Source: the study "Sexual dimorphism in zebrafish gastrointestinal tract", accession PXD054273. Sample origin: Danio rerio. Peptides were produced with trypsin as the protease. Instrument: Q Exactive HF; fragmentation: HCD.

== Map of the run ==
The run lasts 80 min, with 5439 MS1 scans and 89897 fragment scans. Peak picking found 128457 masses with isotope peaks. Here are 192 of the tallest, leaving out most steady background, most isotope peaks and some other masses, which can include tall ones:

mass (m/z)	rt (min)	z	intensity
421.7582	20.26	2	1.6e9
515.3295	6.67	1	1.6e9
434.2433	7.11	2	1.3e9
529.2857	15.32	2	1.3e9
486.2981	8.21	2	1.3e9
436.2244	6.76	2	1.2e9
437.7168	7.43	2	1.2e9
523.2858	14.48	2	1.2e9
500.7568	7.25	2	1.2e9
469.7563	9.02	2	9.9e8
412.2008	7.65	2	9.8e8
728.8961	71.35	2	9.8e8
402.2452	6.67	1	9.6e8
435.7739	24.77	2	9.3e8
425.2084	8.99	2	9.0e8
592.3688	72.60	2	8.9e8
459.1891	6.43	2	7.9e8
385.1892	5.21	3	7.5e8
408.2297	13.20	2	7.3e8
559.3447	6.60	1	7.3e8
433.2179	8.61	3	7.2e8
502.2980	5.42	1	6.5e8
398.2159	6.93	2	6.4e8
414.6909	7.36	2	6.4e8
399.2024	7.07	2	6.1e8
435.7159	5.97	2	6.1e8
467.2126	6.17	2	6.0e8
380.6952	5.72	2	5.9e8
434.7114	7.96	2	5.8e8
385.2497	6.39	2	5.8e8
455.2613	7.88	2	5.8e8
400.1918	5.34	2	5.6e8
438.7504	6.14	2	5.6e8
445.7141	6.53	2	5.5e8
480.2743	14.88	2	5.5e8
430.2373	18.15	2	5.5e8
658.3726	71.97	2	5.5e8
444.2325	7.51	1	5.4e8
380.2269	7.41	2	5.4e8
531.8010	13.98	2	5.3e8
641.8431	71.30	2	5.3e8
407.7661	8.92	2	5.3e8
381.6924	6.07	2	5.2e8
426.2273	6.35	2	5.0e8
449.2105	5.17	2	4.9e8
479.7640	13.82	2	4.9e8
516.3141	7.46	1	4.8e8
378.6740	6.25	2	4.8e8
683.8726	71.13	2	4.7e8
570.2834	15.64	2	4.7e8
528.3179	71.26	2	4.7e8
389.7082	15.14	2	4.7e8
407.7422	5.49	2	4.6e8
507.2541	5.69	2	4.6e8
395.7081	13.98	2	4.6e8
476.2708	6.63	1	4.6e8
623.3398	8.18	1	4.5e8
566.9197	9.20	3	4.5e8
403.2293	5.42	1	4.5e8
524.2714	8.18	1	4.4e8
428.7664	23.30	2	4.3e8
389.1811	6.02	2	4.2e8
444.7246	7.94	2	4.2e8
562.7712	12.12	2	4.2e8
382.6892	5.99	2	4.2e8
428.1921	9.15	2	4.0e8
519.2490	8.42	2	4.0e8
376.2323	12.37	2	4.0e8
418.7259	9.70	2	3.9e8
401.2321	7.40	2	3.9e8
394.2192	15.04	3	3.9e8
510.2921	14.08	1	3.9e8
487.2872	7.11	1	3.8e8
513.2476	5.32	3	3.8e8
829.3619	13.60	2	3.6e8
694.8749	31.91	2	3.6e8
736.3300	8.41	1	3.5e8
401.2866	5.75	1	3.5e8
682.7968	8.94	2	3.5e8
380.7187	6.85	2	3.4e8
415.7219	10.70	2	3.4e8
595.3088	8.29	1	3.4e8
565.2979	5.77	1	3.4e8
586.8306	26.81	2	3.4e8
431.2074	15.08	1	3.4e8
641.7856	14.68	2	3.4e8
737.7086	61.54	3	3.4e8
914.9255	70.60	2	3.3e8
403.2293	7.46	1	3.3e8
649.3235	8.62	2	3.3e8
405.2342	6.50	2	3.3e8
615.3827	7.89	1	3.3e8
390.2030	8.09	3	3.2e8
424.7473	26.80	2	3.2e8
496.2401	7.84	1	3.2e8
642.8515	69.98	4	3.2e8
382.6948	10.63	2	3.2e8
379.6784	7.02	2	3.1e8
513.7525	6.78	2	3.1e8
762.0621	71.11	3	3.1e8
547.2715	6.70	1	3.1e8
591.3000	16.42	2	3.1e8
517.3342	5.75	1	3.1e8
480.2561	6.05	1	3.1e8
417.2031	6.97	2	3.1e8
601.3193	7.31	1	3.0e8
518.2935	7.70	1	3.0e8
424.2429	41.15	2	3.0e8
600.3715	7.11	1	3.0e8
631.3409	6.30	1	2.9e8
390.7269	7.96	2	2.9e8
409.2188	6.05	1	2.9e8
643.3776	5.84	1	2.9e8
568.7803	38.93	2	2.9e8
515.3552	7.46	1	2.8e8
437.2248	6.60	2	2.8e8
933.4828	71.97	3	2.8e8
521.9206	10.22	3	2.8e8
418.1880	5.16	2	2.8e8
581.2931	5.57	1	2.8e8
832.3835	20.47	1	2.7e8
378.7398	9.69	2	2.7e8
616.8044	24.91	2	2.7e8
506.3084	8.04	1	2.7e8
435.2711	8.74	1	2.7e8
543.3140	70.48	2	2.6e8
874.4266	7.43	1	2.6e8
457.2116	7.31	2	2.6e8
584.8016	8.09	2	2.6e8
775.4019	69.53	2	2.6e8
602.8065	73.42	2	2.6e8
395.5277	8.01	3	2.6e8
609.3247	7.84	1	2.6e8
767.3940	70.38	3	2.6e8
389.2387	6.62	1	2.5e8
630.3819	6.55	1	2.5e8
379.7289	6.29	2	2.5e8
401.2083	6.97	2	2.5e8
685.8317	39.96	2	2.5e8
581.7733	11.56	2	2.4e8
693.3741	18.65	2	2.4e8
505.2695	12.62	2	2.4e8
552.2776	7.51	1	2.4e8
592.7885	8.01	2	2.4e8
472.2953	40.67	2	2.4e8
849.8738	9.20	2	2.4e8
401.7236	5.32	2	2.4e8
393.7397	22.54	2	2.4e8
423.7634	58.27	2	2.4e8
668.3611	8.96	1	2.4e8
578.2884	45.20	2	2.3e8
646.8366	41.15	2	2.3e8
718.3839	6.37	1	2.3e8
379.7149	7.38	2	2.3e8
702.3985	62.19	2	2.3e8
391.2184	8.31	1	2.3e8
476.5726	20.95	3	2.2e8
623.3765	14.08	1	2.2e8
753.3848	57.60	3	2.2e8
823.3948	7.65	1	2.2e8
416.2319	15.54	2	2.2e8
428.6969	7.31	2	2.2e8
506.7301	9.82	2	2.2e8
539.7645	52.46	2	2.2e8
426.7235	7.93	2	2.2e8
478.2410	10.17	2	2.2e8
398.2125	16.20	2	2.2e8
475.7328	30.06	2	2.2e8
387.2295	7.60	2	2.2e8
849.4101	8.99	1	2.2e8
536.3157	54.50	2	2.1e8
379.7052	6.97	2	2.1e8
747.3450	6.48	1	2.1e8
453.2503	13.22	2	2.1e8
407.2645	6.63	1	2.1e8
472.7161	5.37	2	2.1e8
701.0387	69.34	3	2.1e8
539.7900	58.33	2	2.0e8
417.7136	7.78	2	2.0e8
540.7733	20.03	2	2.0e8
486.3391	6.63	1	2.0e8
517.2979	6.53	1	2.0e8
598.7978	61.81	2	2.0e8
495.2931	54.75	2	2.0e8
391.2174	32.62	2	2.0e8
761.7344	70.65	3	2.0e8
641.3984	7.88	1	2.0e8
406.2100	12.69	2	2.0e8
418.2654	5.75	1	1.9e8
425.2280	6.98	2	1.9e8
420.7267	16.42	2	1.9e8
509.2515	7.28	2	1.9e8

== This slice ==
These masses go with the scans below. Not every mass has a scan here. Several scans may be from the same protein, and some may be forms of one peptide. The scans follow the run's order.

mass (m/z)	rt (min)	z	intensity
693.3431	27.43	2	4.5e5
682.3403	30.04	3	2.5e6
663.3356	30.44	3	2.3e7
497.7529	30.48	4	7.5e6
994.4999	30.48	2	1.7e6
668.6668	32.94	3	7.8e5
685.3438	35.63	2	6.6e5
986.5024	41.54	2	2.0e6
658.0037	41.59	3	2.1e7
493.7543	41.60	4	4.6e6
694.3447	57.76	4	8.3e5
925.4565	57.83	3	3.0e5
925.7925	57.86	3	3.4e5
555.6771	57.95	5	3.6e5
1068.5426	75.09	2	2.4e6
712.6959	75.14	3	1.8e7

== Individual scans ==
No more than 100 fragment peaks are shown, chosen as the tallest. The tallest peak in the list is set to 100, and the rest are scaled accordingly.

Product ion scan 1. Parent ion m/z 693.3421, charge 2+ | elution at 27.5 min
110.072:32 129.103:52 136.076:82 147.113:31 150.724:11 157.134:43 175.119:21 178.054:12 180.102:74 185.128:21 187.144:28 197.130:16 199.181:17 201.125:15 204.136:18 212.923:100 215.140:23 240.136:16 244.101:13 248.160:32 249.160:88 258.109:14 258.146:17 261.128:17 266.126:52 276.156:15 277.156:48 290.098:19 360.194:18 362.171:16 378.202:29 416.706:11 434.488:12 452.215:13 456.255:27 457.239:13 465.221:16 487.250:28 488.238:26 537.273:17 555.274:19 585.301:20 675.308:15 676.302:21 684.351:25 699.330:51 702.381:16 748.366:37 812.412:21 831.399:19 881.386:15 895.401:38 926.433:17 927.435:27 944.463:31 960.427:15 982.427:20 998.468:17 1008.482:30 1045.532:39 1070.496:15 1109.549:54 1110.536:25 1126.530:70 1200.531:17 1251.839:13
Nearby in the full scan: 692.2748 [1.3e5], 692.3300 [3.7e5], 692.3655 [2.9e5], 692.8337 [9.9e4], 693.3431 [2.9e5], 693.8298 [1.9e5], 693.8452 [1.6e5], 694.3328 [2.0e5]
Top candidate: LYTLM[Oxidation]YEAHTK, 0.99
Protein: Sucrase-isomaltase, intestinal (si, A0AC58HWA7)
Fragment assignments: imm(H) (110.072); y1-18 (129.103); imm(Y) (136.076); y1 (147.113); y2 (248.160); a2 (249.160); b2 (277.156); b3-18 (360.194); b3 (378.202); y4 (456.255); y9(2+) (555.274); y5 (585.301); y6 (748.366); y7-64 (831.399); y7 (895.401); y8 (1008.482); y9-64 (1045.532); y9 (1109.549)

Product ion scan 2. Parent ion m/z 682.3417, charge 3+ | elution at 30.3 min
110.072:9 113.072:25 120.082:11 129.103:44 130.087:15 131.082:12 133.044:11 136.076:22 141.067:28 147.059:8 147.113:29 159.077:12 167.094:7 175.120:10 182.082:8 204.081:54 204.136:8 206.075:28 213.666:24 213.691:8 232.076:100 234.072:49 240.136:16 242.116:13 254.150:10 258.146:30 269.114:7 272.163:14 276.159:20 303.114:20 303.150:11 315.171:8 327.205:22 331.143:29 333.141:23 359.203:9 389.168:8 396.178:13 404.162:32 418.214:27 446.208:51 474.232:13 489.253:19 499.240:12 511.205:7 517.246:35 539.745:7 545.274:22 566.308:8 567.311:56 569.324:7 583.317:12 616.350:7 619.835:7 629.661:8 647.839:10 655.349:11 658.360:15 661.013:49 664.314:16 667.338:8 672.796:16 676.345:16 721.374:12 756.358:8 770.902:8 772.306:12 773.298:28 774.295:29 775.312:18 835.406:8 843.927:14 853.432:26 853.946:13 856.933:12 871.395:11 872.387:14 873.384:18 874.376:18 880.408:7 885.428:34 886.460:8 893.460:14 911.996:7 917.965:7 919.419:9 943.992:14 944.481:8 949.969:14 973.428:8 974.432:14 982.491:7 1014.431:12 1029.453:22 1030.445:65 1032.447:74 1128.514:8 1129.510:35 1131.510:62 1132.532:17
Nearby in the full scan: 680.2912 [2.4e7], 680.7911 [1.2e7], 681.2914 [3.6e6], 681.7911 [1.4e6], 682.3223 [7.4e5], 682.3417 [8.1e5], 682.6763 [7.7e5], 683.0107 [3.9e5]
Top candidate: GTTVVRPM[Oxidation]LH[Carbamidomethyl]EFVNDEK, 0.65; alternatively something else, 0.35
Protein: Sucrase-isomaltase, intestinal (si, A0AC58HWA7), if the peptide is right
Fragment assignments: imm(H) (110.072); imm(F) (120.082); y1-18 (129.103); y1-17 (130.087); a2 (131.082); b2-18 (141.067); y1 (147.113); b2 (159.077); b3-18 (242.116); y2-18 (258.146); y2 (276.159); b10(2+) (583.317); y15(3+) (629.661); b11(2+) (647.839); precursor-64(3+) (661.013); precursor-18(3+) (676.345); b12(2+) (721.374); b13(2+) (770.902); y13-17(2+) (835.406); y13(2+) (843.927); y7 (880.408); y14(2+) (893.460); y15(2+) (943.992); b16(2+) (949.969)

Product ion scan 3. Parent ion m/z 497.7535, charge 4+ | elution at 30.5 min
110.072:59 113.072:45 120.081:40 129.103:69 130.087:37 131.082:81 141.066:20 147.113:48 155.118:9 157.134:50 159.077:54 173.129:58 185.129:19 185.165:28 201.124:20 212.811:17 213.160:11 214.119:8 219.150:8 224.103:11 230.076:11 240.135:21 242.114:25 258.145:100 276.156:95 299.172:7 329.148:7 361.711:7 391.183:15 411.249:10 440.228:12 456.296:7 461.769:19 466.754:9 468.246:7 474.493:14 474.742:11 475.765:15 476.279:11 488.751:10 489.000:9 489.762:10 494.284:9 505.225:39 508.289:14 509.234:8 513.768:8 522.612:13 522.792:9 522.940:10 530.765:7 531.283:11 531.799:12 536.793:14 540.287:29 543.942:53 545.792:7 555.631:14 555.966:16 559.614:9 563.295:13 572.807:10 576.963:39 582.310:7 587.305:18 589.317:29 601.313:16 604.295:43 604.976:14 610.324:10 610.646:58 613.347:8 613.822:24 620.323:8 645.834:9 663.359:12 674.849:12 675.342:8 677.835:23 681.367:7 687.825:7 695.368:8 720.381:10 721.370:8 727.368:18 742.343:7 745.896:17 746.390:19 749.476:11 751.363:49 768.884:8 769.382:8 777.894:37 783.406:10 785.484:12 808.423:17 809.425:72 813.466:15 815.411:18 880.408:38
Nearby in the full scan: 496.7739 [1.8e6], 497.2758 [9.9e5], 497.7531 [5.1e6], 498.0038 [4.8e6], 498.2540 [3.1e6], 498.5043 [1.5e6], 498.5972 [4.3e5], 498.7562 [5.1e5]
Top candidate: GTTVVRPM[Oxidation]LHEFVNDEK, 0.99
Protein: Sucrase-isomaltase, intestinal (si, A0AC58HWA7)
Fragment assignments: imm(H) (110.072); imm(F) (120.081); y1-18 (129.103); y1-17 (130.087); a2 (131.082); b2-18 (141.066); y1 (147.113); b2 (159.077); internal TV-28 (173.129); internal TV (201.124); internal VN (214.119); internal ND (230.076); b3-18 (242.114); y2-18 (258.145); y2 (276.156); b6-17(2+) (299.172); internal VND (329.148); y3 (391.183); internal TVVR (456.296); y4 (505.225); y8(2+) (509.234); y13(3+) (543.942); b10-18(2+) (545.792); y14(3+) (576.963); y5 (604.295); y15(3+) (610.646); y11(2+) (687.825); y6 (751.363); y13-64(2+) (783.406); y13(2+) (815.411); y7 (880.408)

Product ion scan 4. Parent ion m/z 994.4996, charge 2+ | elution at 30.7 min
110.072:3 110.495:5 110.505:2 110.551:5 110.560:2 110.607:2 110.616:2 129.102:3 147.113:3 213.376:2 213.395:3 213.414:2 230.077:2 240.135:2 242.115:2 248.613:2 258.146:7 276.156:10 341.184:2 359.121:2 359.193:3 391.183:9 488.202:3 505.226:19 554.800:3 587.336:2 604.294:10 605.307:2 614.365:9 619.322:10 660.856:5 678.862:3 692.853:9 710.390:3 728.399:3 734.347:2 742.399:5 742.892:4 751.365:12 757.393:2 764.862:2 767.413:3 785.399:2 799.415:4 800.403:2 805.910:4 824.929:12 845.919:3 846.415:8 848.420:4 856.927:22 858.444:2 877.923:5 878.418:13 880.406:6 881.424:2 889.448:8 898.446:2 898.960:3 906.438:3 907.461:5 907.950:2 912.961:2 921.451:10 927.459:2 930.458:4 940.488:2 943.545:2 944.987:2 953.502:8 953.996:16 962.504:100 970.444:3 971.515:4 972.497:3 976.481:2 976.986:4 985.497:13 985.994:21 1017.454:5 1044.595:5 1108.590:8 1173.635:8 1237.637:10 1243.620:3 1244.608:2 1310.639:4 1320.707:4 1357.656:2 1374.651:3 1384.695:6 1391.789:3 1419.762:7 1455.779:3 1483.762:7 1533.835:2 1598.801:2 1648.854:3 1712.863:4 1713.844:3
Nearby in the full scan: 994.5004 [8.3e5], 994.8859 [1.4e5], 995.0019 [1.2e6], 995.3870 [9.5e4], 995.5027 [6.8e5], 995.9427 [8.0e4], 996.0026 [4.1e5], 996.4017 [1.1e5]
Same neutral mass as scan 3, at another charge and at about the same time. Recurring here: that scan's y1, y2, y3, y4, y5, y6 and y7.
Top candidate: GTTVVRPM[Oxidation]LHEFVNDEK, 0.99
Protein: Sucrase-isomaltase, intestinal (si, A0AC58HWA7)
Fragment assignments: imm(H) (110.072); y1-18 (129.102); y1 (147.113); internal ND (230.077); b3-18 (242.115); y2-18 (258.146); y2 (276.156); b4-18 (341.184); internal NDE (359.121); b4 (359.193); y3 (391.183); y4-17 (488.202); y4 (505.226); b10(2+) (554.800); y5 (604.294); b6 (614.365); b11(2+) (619.322); b12(2+) (692.853); y6-17 (734.347); b13(2+) (742.399); y6 (751.365); b14(2+) (799.415); b15-17(2+) (848.420); b15(2+) (856.927); b8 (858.444); y7 (880.406); b16(2+) (921.451); precursor-64(2+) (962.504); precursor-18(2+) (985.497); precursor-17(2+) (985.994); y8 (1017.454); b10-64 (1044.595); b10 (1108.590); b11-64 (1173.635); b11 (1237.637); y11-64 (1310.639); b12-64 (1320.707); y11 (1374.651); b12 (1384.695); a13 (1455.779); b13 (1483.762); b15-64 (1648.854); b15 (1712.863)

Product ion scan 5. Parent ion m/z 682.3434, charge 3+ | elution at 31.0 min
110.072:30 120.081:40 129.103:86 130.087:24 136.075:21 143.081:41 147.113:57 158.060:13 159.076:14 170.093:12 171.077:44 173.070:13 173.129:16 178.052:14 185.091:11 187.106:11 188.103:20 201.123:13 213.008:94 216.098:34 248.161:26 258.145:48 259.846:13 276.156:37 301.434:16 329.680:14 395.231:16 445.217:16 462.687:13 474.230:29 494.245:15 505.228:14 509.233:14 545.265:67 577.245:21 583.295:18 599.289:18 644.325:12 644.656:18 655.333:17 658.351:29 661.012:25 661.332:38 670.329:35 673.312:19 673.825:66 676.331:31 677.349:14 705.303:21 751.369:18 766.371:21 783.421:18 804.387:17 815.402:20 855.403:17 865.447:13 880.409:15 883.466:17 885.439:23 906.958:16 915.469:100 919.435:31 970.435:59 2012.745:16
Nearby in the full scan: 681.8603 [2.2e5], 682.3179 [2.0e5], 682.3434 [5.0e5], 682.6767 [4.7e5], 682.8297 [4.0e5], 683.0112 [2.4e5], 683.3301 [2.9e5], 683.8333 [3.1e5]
Compared with scan 3, the neutral mass is about 57.02 Da heavier. Recurring here: scan 3's y1, y2, y4, y6, y7, y8(2+) and y13(2+). Moved by the same mass: scan 3's b2 to 216.098.
Top candidate: [Carbamidomethyl]-GTTVVRPM[Oxidation]LHEFVNDEK, 0.55; alternatively [Carbamidomethyl]-GTTVVRP[Oxidation]MLHEFVNDEK, 0.05; alternatively something else, 0.40
Localization is not certain.
Protein: Sucrase-isomaltase, intestinal (si, A0AC58HWA7), if the peptide is right
Fragment assignments for the first candidate: imm(H) (110.072); imm(F) (120.081); y1-18 (129.103); y1-17 (130.087); y1 (147.113); a2 (188.103); b2 (216.098); y2-18 (258.145); y2 (276.156); y4 (505.228); y8(2+) (509.233); y16(3+) (644.325); y16(3+)+i (644.656); precursor-64(3+) (661.012); precursor-18(3+) (676.331); y6 (751.369); y13(2+) (815.402); y7 (880.409); b15(2+) (885.439); y15-17(2+) (906.958); b8 (915.469)

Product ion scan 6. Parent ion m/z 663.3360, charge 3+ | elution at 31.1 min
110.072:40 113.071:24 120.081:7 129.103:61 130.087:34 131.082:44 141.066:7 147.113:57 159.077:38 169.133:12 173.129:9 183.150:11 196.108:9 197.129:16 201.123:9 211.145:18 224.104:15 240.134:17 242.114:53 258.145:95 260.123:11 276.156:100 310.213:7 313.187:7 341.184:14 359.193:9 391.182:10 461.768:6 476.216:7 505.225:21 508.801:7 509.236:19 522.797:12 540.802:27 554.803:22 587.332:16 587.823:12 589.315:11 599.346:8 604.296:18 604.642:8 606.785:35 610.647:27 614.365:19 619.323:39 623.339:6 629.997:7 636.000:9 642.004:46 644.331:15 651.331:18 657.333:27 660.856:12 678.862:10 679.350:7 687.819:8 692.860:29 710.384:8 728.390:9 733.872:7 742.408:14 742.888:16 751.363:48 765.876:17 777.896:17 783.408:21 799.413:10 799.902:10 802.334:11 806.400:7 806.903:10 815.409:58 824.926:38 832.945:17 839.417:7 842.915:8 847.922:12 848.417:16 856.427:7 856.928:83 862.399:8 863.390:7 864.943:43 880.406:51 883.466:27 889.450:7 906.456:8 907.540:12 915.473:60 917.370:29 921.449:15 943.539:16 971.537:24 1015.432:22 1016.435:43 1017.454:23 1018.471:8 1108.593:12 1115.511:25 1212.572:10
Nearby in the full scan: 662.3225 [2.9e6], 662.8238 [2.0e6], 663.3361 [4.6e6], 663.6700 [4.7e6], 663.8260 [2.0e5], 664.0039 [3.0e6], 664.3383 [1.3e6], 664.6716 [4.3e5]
The same neutral mass as scan 3, at another charge. Shared peaks include scan 3's y4, y5, y6, y7, y8(2+), y11(2+), y13(2+) and y15(3+).
Top candidate: GTTVVRPM[Oxidation]LHEFVNDEK, 0.99
Protein: Sucrase-isomaltase, intestinal (si, A0AC58HWA7)
Fragment assignments: imm(H) (110.072); imm(F) (120.081); y1-18 (129.103); y1-17 (130.087); a2 (131.082); b2-18 (141.066); y1 (147.113); b2 (159.077); internal TV-28 (173.129); internal TV (201.123); b3-18 (242.114); y2-18 (258.145); b3 (260.123); y2 (276.156); b4-18 (341.184); b4 (359.193); y3 (391.182); internal FVND (476.216); y4 (505.225); y8(2+) (509.236); b10(2+) (554.803); y5 (604.296); y15(3+) (610.647); b6 (614.365); b11(2+) (619.323); precursor-64(3+) (642.004); y16(3+) (644.331); precursor-18(3+) (657.333); y11(2+) (687.819); b12(2+) (692.860); b13-17(2+) (733.872); y6 (751.363); y12(2+) (765.876); y13-64(2+) (783.408); b14(2+) (799.413); y13-18(2+) (806.400); y13-17(2+) (806.903); y13(2+) (815.409); y14-64(2+) (832.945); b15-18(2+) (847.922); b15-17(2+) (848.417); y14-17(2+) (856.427); b15(2+) (856.928); y7-18 (862.399); y14(2+) (864.943); y7 (880.406); y15-64(2+) (883.466); y15-18(2+) (906.456); b9-64 (907.540); y15(2+) (915.473); b16(2+) (921.449); a9 (943.539); b9 (971.537); b10 (1108.593)

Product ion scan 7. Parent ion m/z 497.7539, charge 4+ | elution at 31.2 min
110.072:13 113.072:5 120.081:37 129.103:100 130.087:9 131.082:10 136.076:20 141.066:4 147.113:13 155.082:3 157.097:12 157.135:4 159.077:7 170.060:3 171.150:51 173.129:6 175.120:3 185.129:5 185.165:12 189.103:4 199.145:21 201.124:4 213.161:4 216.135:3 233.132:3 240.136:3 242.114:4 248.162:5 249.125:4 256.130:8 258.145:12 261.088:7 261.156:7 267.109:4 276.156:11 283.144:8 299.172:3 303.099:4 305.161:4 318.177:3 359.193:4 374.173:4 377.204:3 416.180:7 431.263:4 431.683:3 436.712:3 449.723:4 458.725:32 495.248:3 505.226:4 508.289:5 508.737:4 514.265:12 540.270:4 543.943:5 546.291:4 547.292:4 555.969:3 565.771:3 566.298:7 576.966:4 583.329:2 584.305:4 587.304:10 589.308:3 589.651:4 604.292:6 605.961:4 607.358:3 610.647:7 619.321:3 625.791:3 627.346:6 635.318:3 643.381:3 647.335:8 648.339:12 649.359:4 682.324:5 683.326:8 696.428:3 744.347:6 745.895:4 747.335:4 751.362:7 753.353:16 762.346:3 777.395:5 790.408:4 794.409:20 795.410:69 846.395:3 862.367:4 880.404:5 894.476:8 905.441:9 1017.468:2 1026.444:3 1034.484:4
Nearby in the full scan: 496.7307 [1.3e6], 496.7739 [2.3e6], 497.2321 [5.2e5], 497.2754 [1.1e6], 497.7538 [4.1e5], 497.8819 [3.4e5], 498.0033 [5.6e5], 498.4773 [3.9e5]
Same neutral mass as scan 6, at another charge and at about the same time. The peaks in common include scan 6's b11(2+), y1, y2, y4, y5, y6, y7 and y15(3+).
Top candidate: GTTVVRPM[Oxidation]LHEFVNDEK, 0.99
Protein: Sucrase-isomaltase, intestinal (si, A0AC58HWA7)
Fragment assignments: imm(H) (110.072); imm(F) (120.081); y1-18 (129.103); y1-17 (130.087); a2 (131.082); b2-18 (141.066); y1 (147.113); b2 (159.077); b3-18 (242.114); y2-18 (258.145); y2 (276.156); b6-17(2+) (299.172); b4 (359.193); y4 (505.226); y13(3+) (543.943); b10-17(2+) (546.291); y9(2+) (565.771); y14(3+) (576.966); y5 (604.292); y15(3+) (610.647); b11(2+) (619.321); y6 (751.362); b14-18(2+) (790.408); y7 (880.404); y8 (1017.468)

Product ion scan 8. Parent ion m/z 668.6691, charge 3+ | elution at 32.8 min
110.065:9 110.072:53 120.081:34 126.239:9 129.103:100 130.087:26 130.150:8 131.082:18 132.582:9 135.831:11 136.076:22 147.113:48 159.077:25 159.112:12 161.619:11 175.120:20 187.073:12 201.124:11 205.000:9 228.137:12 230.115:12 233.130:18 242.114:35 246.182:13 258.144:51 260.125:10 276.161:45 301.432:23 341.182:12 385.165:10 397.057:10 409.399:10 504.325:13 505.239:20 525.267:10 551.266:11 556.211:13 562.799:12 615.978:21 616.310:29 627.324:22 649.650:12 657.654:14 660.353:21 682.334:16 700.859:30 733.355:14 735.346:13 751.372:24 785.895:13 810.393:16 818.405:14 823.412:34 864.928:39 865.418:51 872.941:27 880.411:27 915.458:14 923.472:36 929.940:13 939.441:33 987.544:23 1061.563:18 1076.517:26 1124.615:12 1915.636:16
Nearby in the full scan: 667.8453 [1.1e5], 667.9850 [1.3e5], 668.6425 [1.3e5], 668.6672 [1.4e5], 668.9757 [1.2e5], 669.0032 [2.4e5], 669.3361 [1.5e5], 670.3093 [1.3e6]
Compared with scan 7, this peptide measures about 16.00 Da heavier. The peaks in common include that scan's b2, y1, y2, y4, y6 and y7. Moved by the same mass, divided by the ion's charge: that scan's b11(2+) to 627.324, y15(3+) to 615.978.
Top candidate: GTTVVRP[Oxidation]M[Oxidation]LHEFVNDEK, 0.70; alternatively something else, 0.30
Protein: Sucrase-isomaltase, intestinal (si, A0AC58HWA7), if the peptide is right
Fragment assignments: imm(H) (110.072); imm(F) (120.081); y1-18 (129.103); y1-17 (130.087); a2 (131.082); y1 (147.113); b2 (159.077); internal TV (201.124); b3-18 (242.114); y2-18 (258.144); b3 (260.125); y2 (276.161); b4-18 (341.182); y4 (505.239); b10(2+) (562.799); y15(3+) (615.978); y15(3+)+i (616.310); b11(2+) (627.324); b12(2+) (700.859); y6-18 (733.355); y6 (751.372); y13(2+) (823.412); b15(2+) (864.928); y14(2+) (872.941); y7 (880.411); y15(2+) (923.472); b9 (987.544); b10 (1124.615)

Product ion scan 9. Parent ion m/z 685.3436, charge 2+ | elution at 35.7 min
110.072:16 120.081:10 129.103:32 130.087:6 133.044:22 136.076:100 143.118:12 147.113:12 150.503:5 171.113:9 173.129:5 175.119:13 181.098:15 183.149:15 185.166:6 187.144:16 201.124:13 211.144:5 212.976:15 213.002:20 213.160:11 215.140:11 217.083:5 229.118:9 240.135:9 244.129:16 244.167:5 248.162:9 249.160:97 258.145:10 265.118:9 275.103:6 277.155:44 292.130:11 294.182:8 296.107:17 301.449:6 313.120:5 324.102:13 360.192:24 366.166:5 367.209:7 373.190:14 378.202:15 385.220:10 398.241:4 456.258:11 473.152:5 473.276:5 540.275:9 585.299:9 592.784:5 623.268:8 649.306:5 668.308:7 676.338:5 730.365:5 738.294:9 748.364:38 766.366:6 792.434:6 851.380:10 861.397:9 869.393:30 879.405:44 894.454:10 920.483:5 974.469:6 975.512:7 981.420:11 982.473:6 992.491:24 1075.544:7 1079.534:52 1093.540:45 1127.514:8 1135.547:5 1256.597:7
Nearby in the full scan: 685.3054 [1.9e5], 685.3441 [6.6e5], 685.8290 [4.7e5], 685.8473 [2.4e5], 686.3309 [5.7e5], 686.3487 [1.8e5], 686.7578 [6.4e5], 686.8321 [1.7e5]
Against scan 1, the neutral mass is about 16.00 Da lighter. Recurring here: scan 1's b2, b3, y1, y2, y4, y5 and y6. Shifted by that mass: scan 1's y7 to 879.405, y8 to 992.491, y9 to 1093.540.
Top candidate: LYTLMYEAHTK, 0.99
Protein: Sucrase-isomaltase, intestinal (si, A0AC58HWA7)
Fragment assignments: imm(H) (110.072); y1-18 (129.103); y1-17 (130.087); imm(Y) (136.076); y1 (147.113); internal TL-28 (187.144); internal TL (215.140); y2 (248.162); a2 (249.160); internal YT (265.118); b2 (277.155); b3-18 (360.192); y3-18 (367.209); b3 (378.202); y3 (385.220); y4 (456.258); b4-18 (473.276); y5 (585.299); precursor-18(2+) (676.338); y6 (748.364); y7-18 (861.397); y7 (879.405); y8-18 (974.469); y8 (992.491); y9 (1093.540); y10 (1256.597)

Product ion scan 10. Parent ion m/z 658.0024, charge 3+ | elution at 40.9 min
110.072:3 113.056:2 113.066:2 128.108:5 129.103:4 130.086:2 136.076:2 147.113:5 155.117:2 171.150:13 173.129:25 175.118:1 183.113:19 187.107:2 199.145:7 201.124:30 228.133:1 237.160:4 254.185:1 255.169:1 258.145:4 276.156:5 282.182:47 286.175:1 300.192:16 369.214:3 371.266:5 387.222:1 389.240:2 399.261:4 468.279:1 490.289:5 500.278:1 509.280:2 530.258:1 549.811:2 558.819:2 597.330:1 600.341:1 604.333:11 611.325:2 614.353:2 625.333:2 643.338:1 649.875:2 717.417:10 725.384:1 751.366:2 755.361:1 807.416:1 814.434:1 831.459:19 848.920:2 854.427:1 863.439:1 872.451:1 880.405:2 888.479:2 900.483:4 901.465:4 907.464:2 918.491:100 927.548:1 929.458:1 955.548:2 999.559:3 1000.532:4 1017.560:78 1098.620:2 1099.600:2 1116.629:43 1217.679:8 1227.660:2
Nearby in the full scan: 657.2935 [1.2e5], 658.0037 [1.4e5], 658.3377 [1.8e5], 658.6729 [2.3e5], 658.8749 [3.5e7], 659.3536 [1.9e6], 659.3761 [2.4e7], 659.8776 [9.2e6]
Compared with scan 4, the neutral mass is about 16.00 Da lighter. Recurring here: that scan's b6, y1, y2, y6 and y7. Shifted by that mass, divided by the ion's charge: that scan's b11(2+) to 611.325, b15(2+) to 848.920.
Top candidate: GTTVVRPMLHEFVNDEK, 0.90
Protein: Sucrase-isomaltase, intestinal (si, A0AC58HWA7)
Fragment assignments: imm(H) (110.072); y1-18 (129.103); y1-17 (130.086); y1 (147.113); y2-18 (258.145); y2 (276.156); b6-17 (597.330); b11(2+) (611.325); b6 (614.353); b13-18(2+) (725.384); y6 (751.366); y13(2+) (807.416); b15(2+) (848.920); y7 (880.405); y15(2+) (907.464); a9 (927.548); b9 (955.548)
Probably mixed in: VTVVSNLNTLEK (2+, m/z 658.87): b2 (201.124); b3 (300.192); y3 (389.240); b4 (399.261); y4 (490.289); b6 (600.341); y5 (604.333); y6 (717.417); y7 (831.459); y8 (918.491); y9 (1017.560); y10 (1116.629); y11 (1217.679)

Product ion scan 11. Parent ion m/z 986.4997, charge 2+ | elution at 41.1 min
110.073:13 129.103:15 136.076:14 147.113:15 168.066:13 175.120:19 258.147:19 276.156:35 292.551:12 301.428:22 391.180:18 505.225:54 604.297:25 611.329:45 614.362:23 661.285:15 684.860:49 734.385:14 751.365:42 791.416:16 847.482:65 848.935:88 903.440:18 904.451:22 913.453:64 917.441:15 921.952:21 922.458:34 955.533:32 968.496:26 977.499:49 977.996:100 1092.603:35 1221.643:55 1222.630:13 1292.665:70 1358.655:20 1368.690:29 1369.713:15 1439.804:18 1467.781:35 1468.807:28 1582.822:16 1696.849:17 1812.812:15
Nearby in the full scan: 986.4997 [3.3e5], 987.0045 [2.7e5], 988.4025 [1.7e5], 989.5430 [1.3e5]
Same neutral mass as scan 10, at another charge and at about the same time. Recurring here: that scan's b6, b9, b11(2+), b15(2+), y1, y2 and y6.
Top candidate: GTTVVRPMLHEFVNDEK, 0.99
Protein: Sucrase-isomaltase, intestinal (si, A0AC58HWA7)
Fragment assignments: imm(H) (110.073); y1-18 (129.103); y1 (147.113); y2-18 (258.147); y2 (276.156); y3 (391.180); y4 (505.225); y5 (604.297); b11(2+) (611.329); b6 (614.362); b12(2+) (684.860); b13(2+) (734.385); y6 (751.365); b14(2+) (791.416); b15(2+) (848.935); b16-18(2+) (904.451); b16(2+) (913.453); b9 (955.533); precursor-18(2+) (977.499); precursor-17(2+) (977.996); b10 (1092.603); b11 (1221.643); y11 (1358.655); b13 (1467.781); b15 (1696.849)

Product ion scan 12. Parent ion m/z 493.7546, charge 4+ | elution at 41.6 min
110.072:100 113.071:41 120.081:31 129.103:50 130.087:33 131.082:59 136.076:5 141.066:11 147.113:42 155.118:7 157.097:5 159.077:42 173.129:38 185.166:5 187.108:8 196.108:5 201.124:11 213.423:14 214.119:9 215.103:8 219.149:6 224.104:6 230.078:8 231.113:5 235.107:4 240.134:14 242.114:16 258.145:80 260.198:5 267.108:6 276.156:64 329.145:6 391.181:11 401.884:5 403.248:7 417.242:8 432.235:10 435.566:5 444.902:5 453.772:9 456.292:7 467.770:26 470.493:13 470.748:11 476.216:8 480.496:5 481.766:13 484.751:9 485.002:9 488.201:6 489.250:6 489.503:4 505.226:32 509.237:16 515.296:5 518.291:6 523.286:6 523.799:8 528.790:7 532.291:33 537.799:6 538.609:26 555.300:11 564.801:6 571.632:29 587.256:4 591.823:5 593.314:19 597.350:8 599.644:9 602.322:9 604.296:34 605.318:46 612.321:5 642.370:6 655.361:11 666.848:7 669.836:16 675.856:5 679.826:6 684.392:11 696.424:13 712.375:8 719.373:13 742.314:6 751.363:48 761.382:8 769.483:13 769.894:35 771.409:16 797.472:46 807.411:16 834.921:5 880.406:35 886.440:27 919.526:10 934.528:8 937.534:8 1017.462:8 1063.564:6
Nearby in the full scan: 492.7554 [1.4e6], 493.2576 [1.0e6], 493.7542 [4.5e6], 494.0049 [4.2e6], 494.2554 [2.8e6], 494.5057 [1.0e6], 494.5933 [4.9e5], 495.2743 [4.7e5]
The same neutral mass as scan 10, at another charge. Shared peaks include scan 10's y1, y2, y6, y7 and y13(2+).
Top candidate: GTTVVRPMLHEFVNDEK, 0.99
Protein: Sucrase-isomaltase, intestinal (si, A0AC58HWA7)
Fragment assignments: imm(H) (110.072); imm(F) (120.081); y1-18 (129.103); y1-17 (130.087); a2 (131.082); b2-18 (141.066); y1 (147.113); b2 (159.077); internal TV-28 (173.129); internal TV (201.124); internal VN (214.119); internal ND (230.078); b3-18 (242.114); y2-18 (258.145); internal HE (267.108); y2 (276.156); internal VND (329.145); y3 (391.181); internal TVVR (456.292); internal FVND (476.216); y4-17 (488.201); precursor-18(4+) (489.250); precursor-17(4+) (489.503); y4 (505.226); y8(2+) (509.237); b10-18(2+) (537.799); y13(3+) (538.609); y14(3+) (571.632); b11-18(2+) (602.322); y5 (604.296); y15(3+) (605.318); b12-18(2+) (675.856); y11(2+) (679.826); y6 (751.363); y13(2+) (807.411); y7 (880.406); b9-18 (937.534); y8 (1017.462)

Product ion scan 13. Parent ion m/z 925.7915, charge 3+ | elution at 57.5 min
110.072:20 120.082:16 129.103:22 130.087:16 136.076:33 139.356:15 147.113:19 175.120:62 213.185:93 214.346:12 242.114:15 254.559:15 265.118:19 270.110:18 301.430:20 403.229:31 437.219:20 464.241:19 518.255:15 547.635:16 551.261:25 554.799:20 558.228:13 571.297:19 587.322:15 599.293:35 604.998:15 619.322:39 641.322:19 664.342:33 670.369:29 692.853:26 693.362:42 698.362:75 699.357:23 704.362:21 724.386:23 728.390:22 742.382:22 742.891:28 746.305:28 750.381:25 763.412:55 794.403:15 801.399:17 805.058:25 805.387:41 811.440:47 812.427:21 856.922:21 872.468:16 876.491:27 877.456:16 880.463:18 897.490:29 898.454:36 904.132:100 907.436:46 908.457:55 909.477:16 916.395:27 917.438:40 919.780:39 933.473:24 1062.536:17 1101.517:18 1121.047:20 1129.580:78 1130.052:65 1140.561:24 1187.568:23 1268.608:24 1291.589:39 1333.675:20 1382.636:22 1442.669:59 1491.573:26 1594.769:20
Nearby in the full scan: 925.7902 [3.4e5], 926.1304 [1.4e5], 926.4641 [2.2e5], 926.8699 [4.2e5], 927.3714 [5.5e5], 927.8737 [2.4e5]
Top candidate: GTTVVRPM[Oxidation]LHEFVNDEKTWDIDR as its M+1 isotope, 0.85; alternatively GTTVVRP[Oxidation]MLHEFVNDEKTWDIDR as its M+1 isotope, 0.05
Localization is not certain.
Protein: Sucrase-isomaltase, intestinal (si, A0AC58HWA7)
Fragment assignments for the first candidate: imm(H) (110.072); imm(F) (120.082); y1 (175.120); b3-18 (242.114); y3 (403.229); y4 (518.255); b10(2+) (554.799); b11(2+) (619.322); b12(2+) (692.853); b13(2+) (742.382); y6 (805.387); b15(2+) (856.922); precursor-17(3+) (919.780); y7 (933.473); y10 (1291.589)

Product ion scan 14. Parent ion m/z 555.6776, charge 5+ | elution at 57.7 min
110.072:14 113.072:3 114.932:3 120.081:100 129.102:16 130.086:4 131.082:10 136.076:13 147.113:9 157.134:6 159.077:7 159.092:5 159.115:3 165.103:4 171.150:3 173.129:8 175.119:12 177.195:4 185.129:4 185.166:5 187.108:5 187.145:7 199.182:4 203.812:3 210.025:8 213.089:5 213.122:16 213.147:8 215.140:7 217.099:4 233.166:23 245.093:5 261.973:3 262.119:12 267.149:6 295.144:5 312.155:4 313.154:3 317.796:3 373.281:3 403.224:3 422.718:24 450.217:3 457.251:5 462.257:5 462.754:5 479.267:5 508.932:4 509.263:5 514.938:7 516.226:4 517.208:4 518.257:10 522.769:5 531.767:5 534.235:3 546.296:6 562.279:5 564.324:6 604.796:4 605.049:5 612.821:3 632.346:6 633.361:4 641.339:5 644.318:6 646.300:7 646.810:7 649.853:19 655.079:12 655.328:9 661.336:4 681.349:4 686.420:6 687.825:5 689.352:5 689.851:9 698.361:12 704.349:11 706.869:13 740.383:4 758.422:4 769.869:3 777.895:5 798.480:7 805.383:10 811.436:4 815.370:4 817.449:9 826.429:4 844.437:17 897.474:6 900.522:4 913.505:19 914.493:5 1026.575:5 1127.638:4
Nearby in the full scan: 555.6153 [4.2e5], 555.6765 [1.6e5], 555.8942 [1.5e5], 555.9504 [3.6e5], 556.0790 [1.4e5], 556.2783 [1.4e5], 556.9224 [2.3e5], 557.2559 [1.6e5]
Top candidate: GTTVVRPM[Oxidation]LHEFVNDEKTWDIDR, 0.90
Protein: Sucrase-isomaltase, intestinal (si, A0AC58HWA7)
Fragment assignments: imm(H) (110.072); imm(F) (120.081); a2 (131.082); b2 (159.077); imm(W) (159.092); y1 (175.119); y3 (403.224); y4 (518.257); y8(2+) (531.767); b10-17(2+) (546.296); y10(2+) (646.300); y6 (805.383)

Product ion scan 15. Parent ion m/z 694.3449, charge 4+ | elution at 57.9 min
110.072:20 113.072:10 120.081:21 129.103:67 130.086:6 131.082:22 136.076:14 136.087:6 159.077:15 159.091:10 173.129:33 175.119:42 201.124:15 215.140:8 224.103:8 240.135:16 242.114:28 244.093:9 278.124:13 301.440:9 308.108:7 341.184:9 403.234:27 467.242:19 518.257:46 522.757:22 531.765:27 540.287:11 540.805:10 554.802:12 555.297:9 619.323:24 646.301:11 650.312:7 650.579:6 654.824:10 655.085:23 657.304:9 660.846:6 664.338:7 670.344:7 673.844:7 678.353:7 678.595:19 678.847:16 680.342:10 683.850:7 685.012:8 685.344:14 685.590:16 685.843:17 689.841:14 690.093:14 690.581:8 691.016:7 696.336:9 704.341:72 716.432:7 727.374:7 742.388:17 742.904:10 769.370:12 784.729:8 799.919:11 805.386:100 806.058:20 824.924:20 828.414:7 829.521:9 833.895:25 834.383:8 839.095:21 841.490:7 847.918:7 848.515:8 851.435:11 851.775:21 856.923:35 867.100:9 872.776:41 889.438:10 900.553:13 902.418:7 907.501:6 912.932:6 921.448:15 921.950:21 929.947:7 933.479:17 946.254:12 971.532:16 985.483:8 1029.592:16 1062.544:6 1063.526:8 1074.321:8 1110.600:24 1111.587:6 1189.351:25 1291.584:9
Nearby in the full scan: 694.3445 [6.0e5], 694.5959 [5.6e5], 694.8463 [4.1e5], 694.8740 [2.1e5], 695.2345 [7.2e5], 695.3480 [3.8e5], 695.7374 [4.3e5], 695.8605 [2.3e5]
The same neutral mass as scan 14, at another charge and at about the same time. Recurring here: scan 14's b2, y1, y3, y4, y6, y8(2+) and y10(2+).
Top candidate: GTTVVRPM[Oxidation]LHEFVNDEKTWDIDR, 0.99
Protein: Sucrase-isomaltase, intestinal (si, A0AC58HWA7)
Fragment assignments: imm(H) (110.072); imm(F) (120.081); a2 (131.082); b2 (159.077); imm(W) (159.091); internal TV-28 (173.129); y1 (175.119); internal TV (201.124); b3-18 (242.114); b4-18 (341.184); y3 (403.234); y7(2+) (467.242); y4 (518.257); y8-18(2+) (522.757); y8(2+) (531.765); b10(2+) (554.802); b11(2+) (619.323); y10(2+) (646.301); y21(4+) (654.824); b12-18(2+) (683.850); precursor-18(4+) (689.841); precursor-17(4+) (690.093); b18(3+) (691.016); y5 (704.341); b13(2+) (742.388); y12(2+) (769.370); y6 (805.386); y19(3+) (806.058); y13(2+) (833.895); y20(3+) (839.095); b15-18(2+) (847.918); b15(2+) (856.923); y21(3+) (872.776); y14(2+) (902.418); b16-17(2+) (912.932); b16(2+) (921.448); b16(2+)+i (921.950); y7 (933.479); b9 (971.532); b17(2+) (985.483); y10 (1291.584)

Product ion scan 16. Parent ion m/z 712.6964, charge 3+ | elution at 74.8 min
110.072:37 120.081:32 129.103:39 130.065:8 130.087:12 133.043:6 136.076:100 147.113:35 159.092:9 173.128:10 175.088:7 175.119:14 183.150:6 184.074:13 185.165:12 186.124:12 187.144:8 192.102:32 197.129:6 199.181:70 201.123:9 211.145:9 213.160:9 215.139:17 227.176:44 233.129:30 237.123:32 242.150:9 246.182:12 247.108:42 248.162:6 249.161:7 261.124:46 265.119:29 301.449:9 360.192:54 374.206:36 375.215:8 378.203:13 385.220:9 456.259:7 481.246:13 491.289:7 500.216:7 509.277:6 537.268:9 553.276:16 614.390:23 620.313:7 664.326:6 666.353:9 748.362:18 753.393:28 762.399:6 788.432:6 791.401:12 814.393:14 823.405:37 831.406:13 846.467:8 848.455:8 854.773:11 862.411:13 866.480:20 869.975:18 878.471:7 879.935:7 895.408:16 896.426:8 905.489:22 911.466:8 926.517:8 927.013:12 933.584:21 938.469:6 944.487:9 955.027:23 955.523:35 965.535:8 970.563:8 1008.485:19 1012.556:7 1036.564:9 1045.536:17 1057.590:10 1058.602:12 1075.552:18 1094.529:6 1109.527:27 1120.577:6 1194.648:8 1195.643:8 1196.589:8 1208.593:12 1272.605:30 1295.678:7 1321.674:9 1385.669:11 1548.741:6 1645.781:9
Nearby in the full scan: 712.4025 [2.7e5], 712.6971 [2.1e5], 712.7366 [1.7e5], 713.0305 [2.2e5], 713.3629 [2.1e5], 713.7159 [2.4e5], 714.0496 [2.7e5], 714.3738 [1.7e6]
Against scan 1, the neutral mass is about 750.40 Da heavier. Recurring here: scan 1's y1, y2, y4, y6, y7, y8 and y9.
Top candidate: YTLLPYLYTLM[Oxidation]YEAHTK, 0.99
Protein: Sucrase-isomaltase, intestinal (si, A0AC58HWA7)
Fragment assignments: imm(H) (110.072); y1-18 (129.103); y1-17 (130.087); imm(Y) (136.076); y1 (147.113); a2 (237.123); b2-18 (247.108); y2 (248.162); b2 (265.119); b3-18 (360.192); internal LPY (374.206); b3 (378.203); y3 (385.220); y4 (456.259); b4 (491.289); internal PYLY (537.268); y6 (748.362); y13-64(2+) (791.401); y13-18(2+) (814.393); y13(2+) (823.405); y7-64 (831.406); b7-18 (846.467); y14(2+) (879.935); y7 (895.408); y8-64 (944.487); y8 (1008.485); y9-64 (1045.536); y9 (1109.527); y10-64 (1208.593); y10 (1272.605); y11-64 (1321.674); y11 (1385.669); y12 (1548.741); y13 (1645.781)

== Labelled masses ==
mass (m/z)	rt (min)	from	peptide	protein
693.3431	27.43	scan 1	LYTLM[Oxidation]YEAHTK	Sucrase-isomaltase, intestinal (A0AC58HWA7)
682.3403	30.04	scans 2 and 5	GTTVVRPM[Oxidation]LH[Carbamidomethyl]EFVNDEK (uncertain)	Sucrase-isomaltase, intestinal (A0AC58HWA7), if the peptide is right
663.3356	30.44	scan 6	GTTVVRPM[Oxidation]LHEFVNDEK	Sucrase-isomaltase, intestinal (A0AC58HWA7)
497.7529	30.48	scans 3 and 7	GTTVVRPM[Oxidation]LHEFVNDEK	Sucrase-isomaltase, intestinal (A0AC58HWA7)
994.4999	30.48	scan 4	GTTVVRPM[Oxidation]LHEFVNDEK	Sucrase-isomaltase, intestinal (A0AC58HWA7)
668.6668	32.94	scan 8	GTTVVRP[Oxidation]M[Oxidation]LHEFVNDEK (uncertain)	Sucrase-isomaltase, intestinal (A0AC58HWA7), if the peptide is right
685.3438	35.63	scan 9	LYTLMYEAHTK	Sucrase-isomaltase, intestinal (A0AC58HWA7)
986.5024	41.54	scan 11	GTTVVRPMLHEFVNDEK	Sucrase-isomaltase, intestinal (A0AC58HWA7)
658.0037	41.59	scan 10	GTTVVRPMLHEFVNDEK	Sucrase-isomaltase, intestinal (A0AC58HWA7)
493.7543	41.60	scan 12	GTTVVRPMLHEFVNDEK	Sucrase-isomaltase, intestinal (A0AC58HWA7)
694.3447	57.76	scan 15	GTTVVRPM[Oxidation]LHEFVNDEKTWDIDR	Sucrase-isomaltase, intestinal (A0AC58HWA7)
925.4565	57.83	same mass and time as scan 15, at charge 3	GTTVVRPM[Oxidation]LHEFVNDEKTWDIDR	Sucrase-isomaltase, intestinal (A0AC58HWA7)
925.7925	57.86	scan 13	GTTVVRPM[Oxidation]LHEFVNDEKTWDIDR as its M+1 isotope (site uncertain)	Sucrase-isomaltase, intestinal (A0AC58HWA7)
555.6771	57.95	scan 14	GTTVVRPM[Oxidation]LHEFVNDEKTWDIDR	Sucrase-isomaltase, intestinal (A0AC58HWA7)
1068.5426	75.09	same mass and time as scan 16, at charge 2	YTLLPYLYTLM[Oxidation]YEAHTK	Sucrase-isomaltase, intestinal (A0AC58HWA7)
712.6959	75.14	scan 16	YTLLPYLYTLM[Oxidation]YEAHTK	Sucrase-isomaltase, intestinal (A0AC58HWA7)

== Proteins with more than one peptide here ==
- Scans 1, 3, 4, 6, 7, 9, 10, 11, 12, 13, 14, 15 and 16: 4 peptides of Sucrase-isomaltase, intestinal (si, A0AC58HWA7). These scans cover residues 1570-1609 of its 1809 residues. Scans 2, 5 and 8 may belong here too.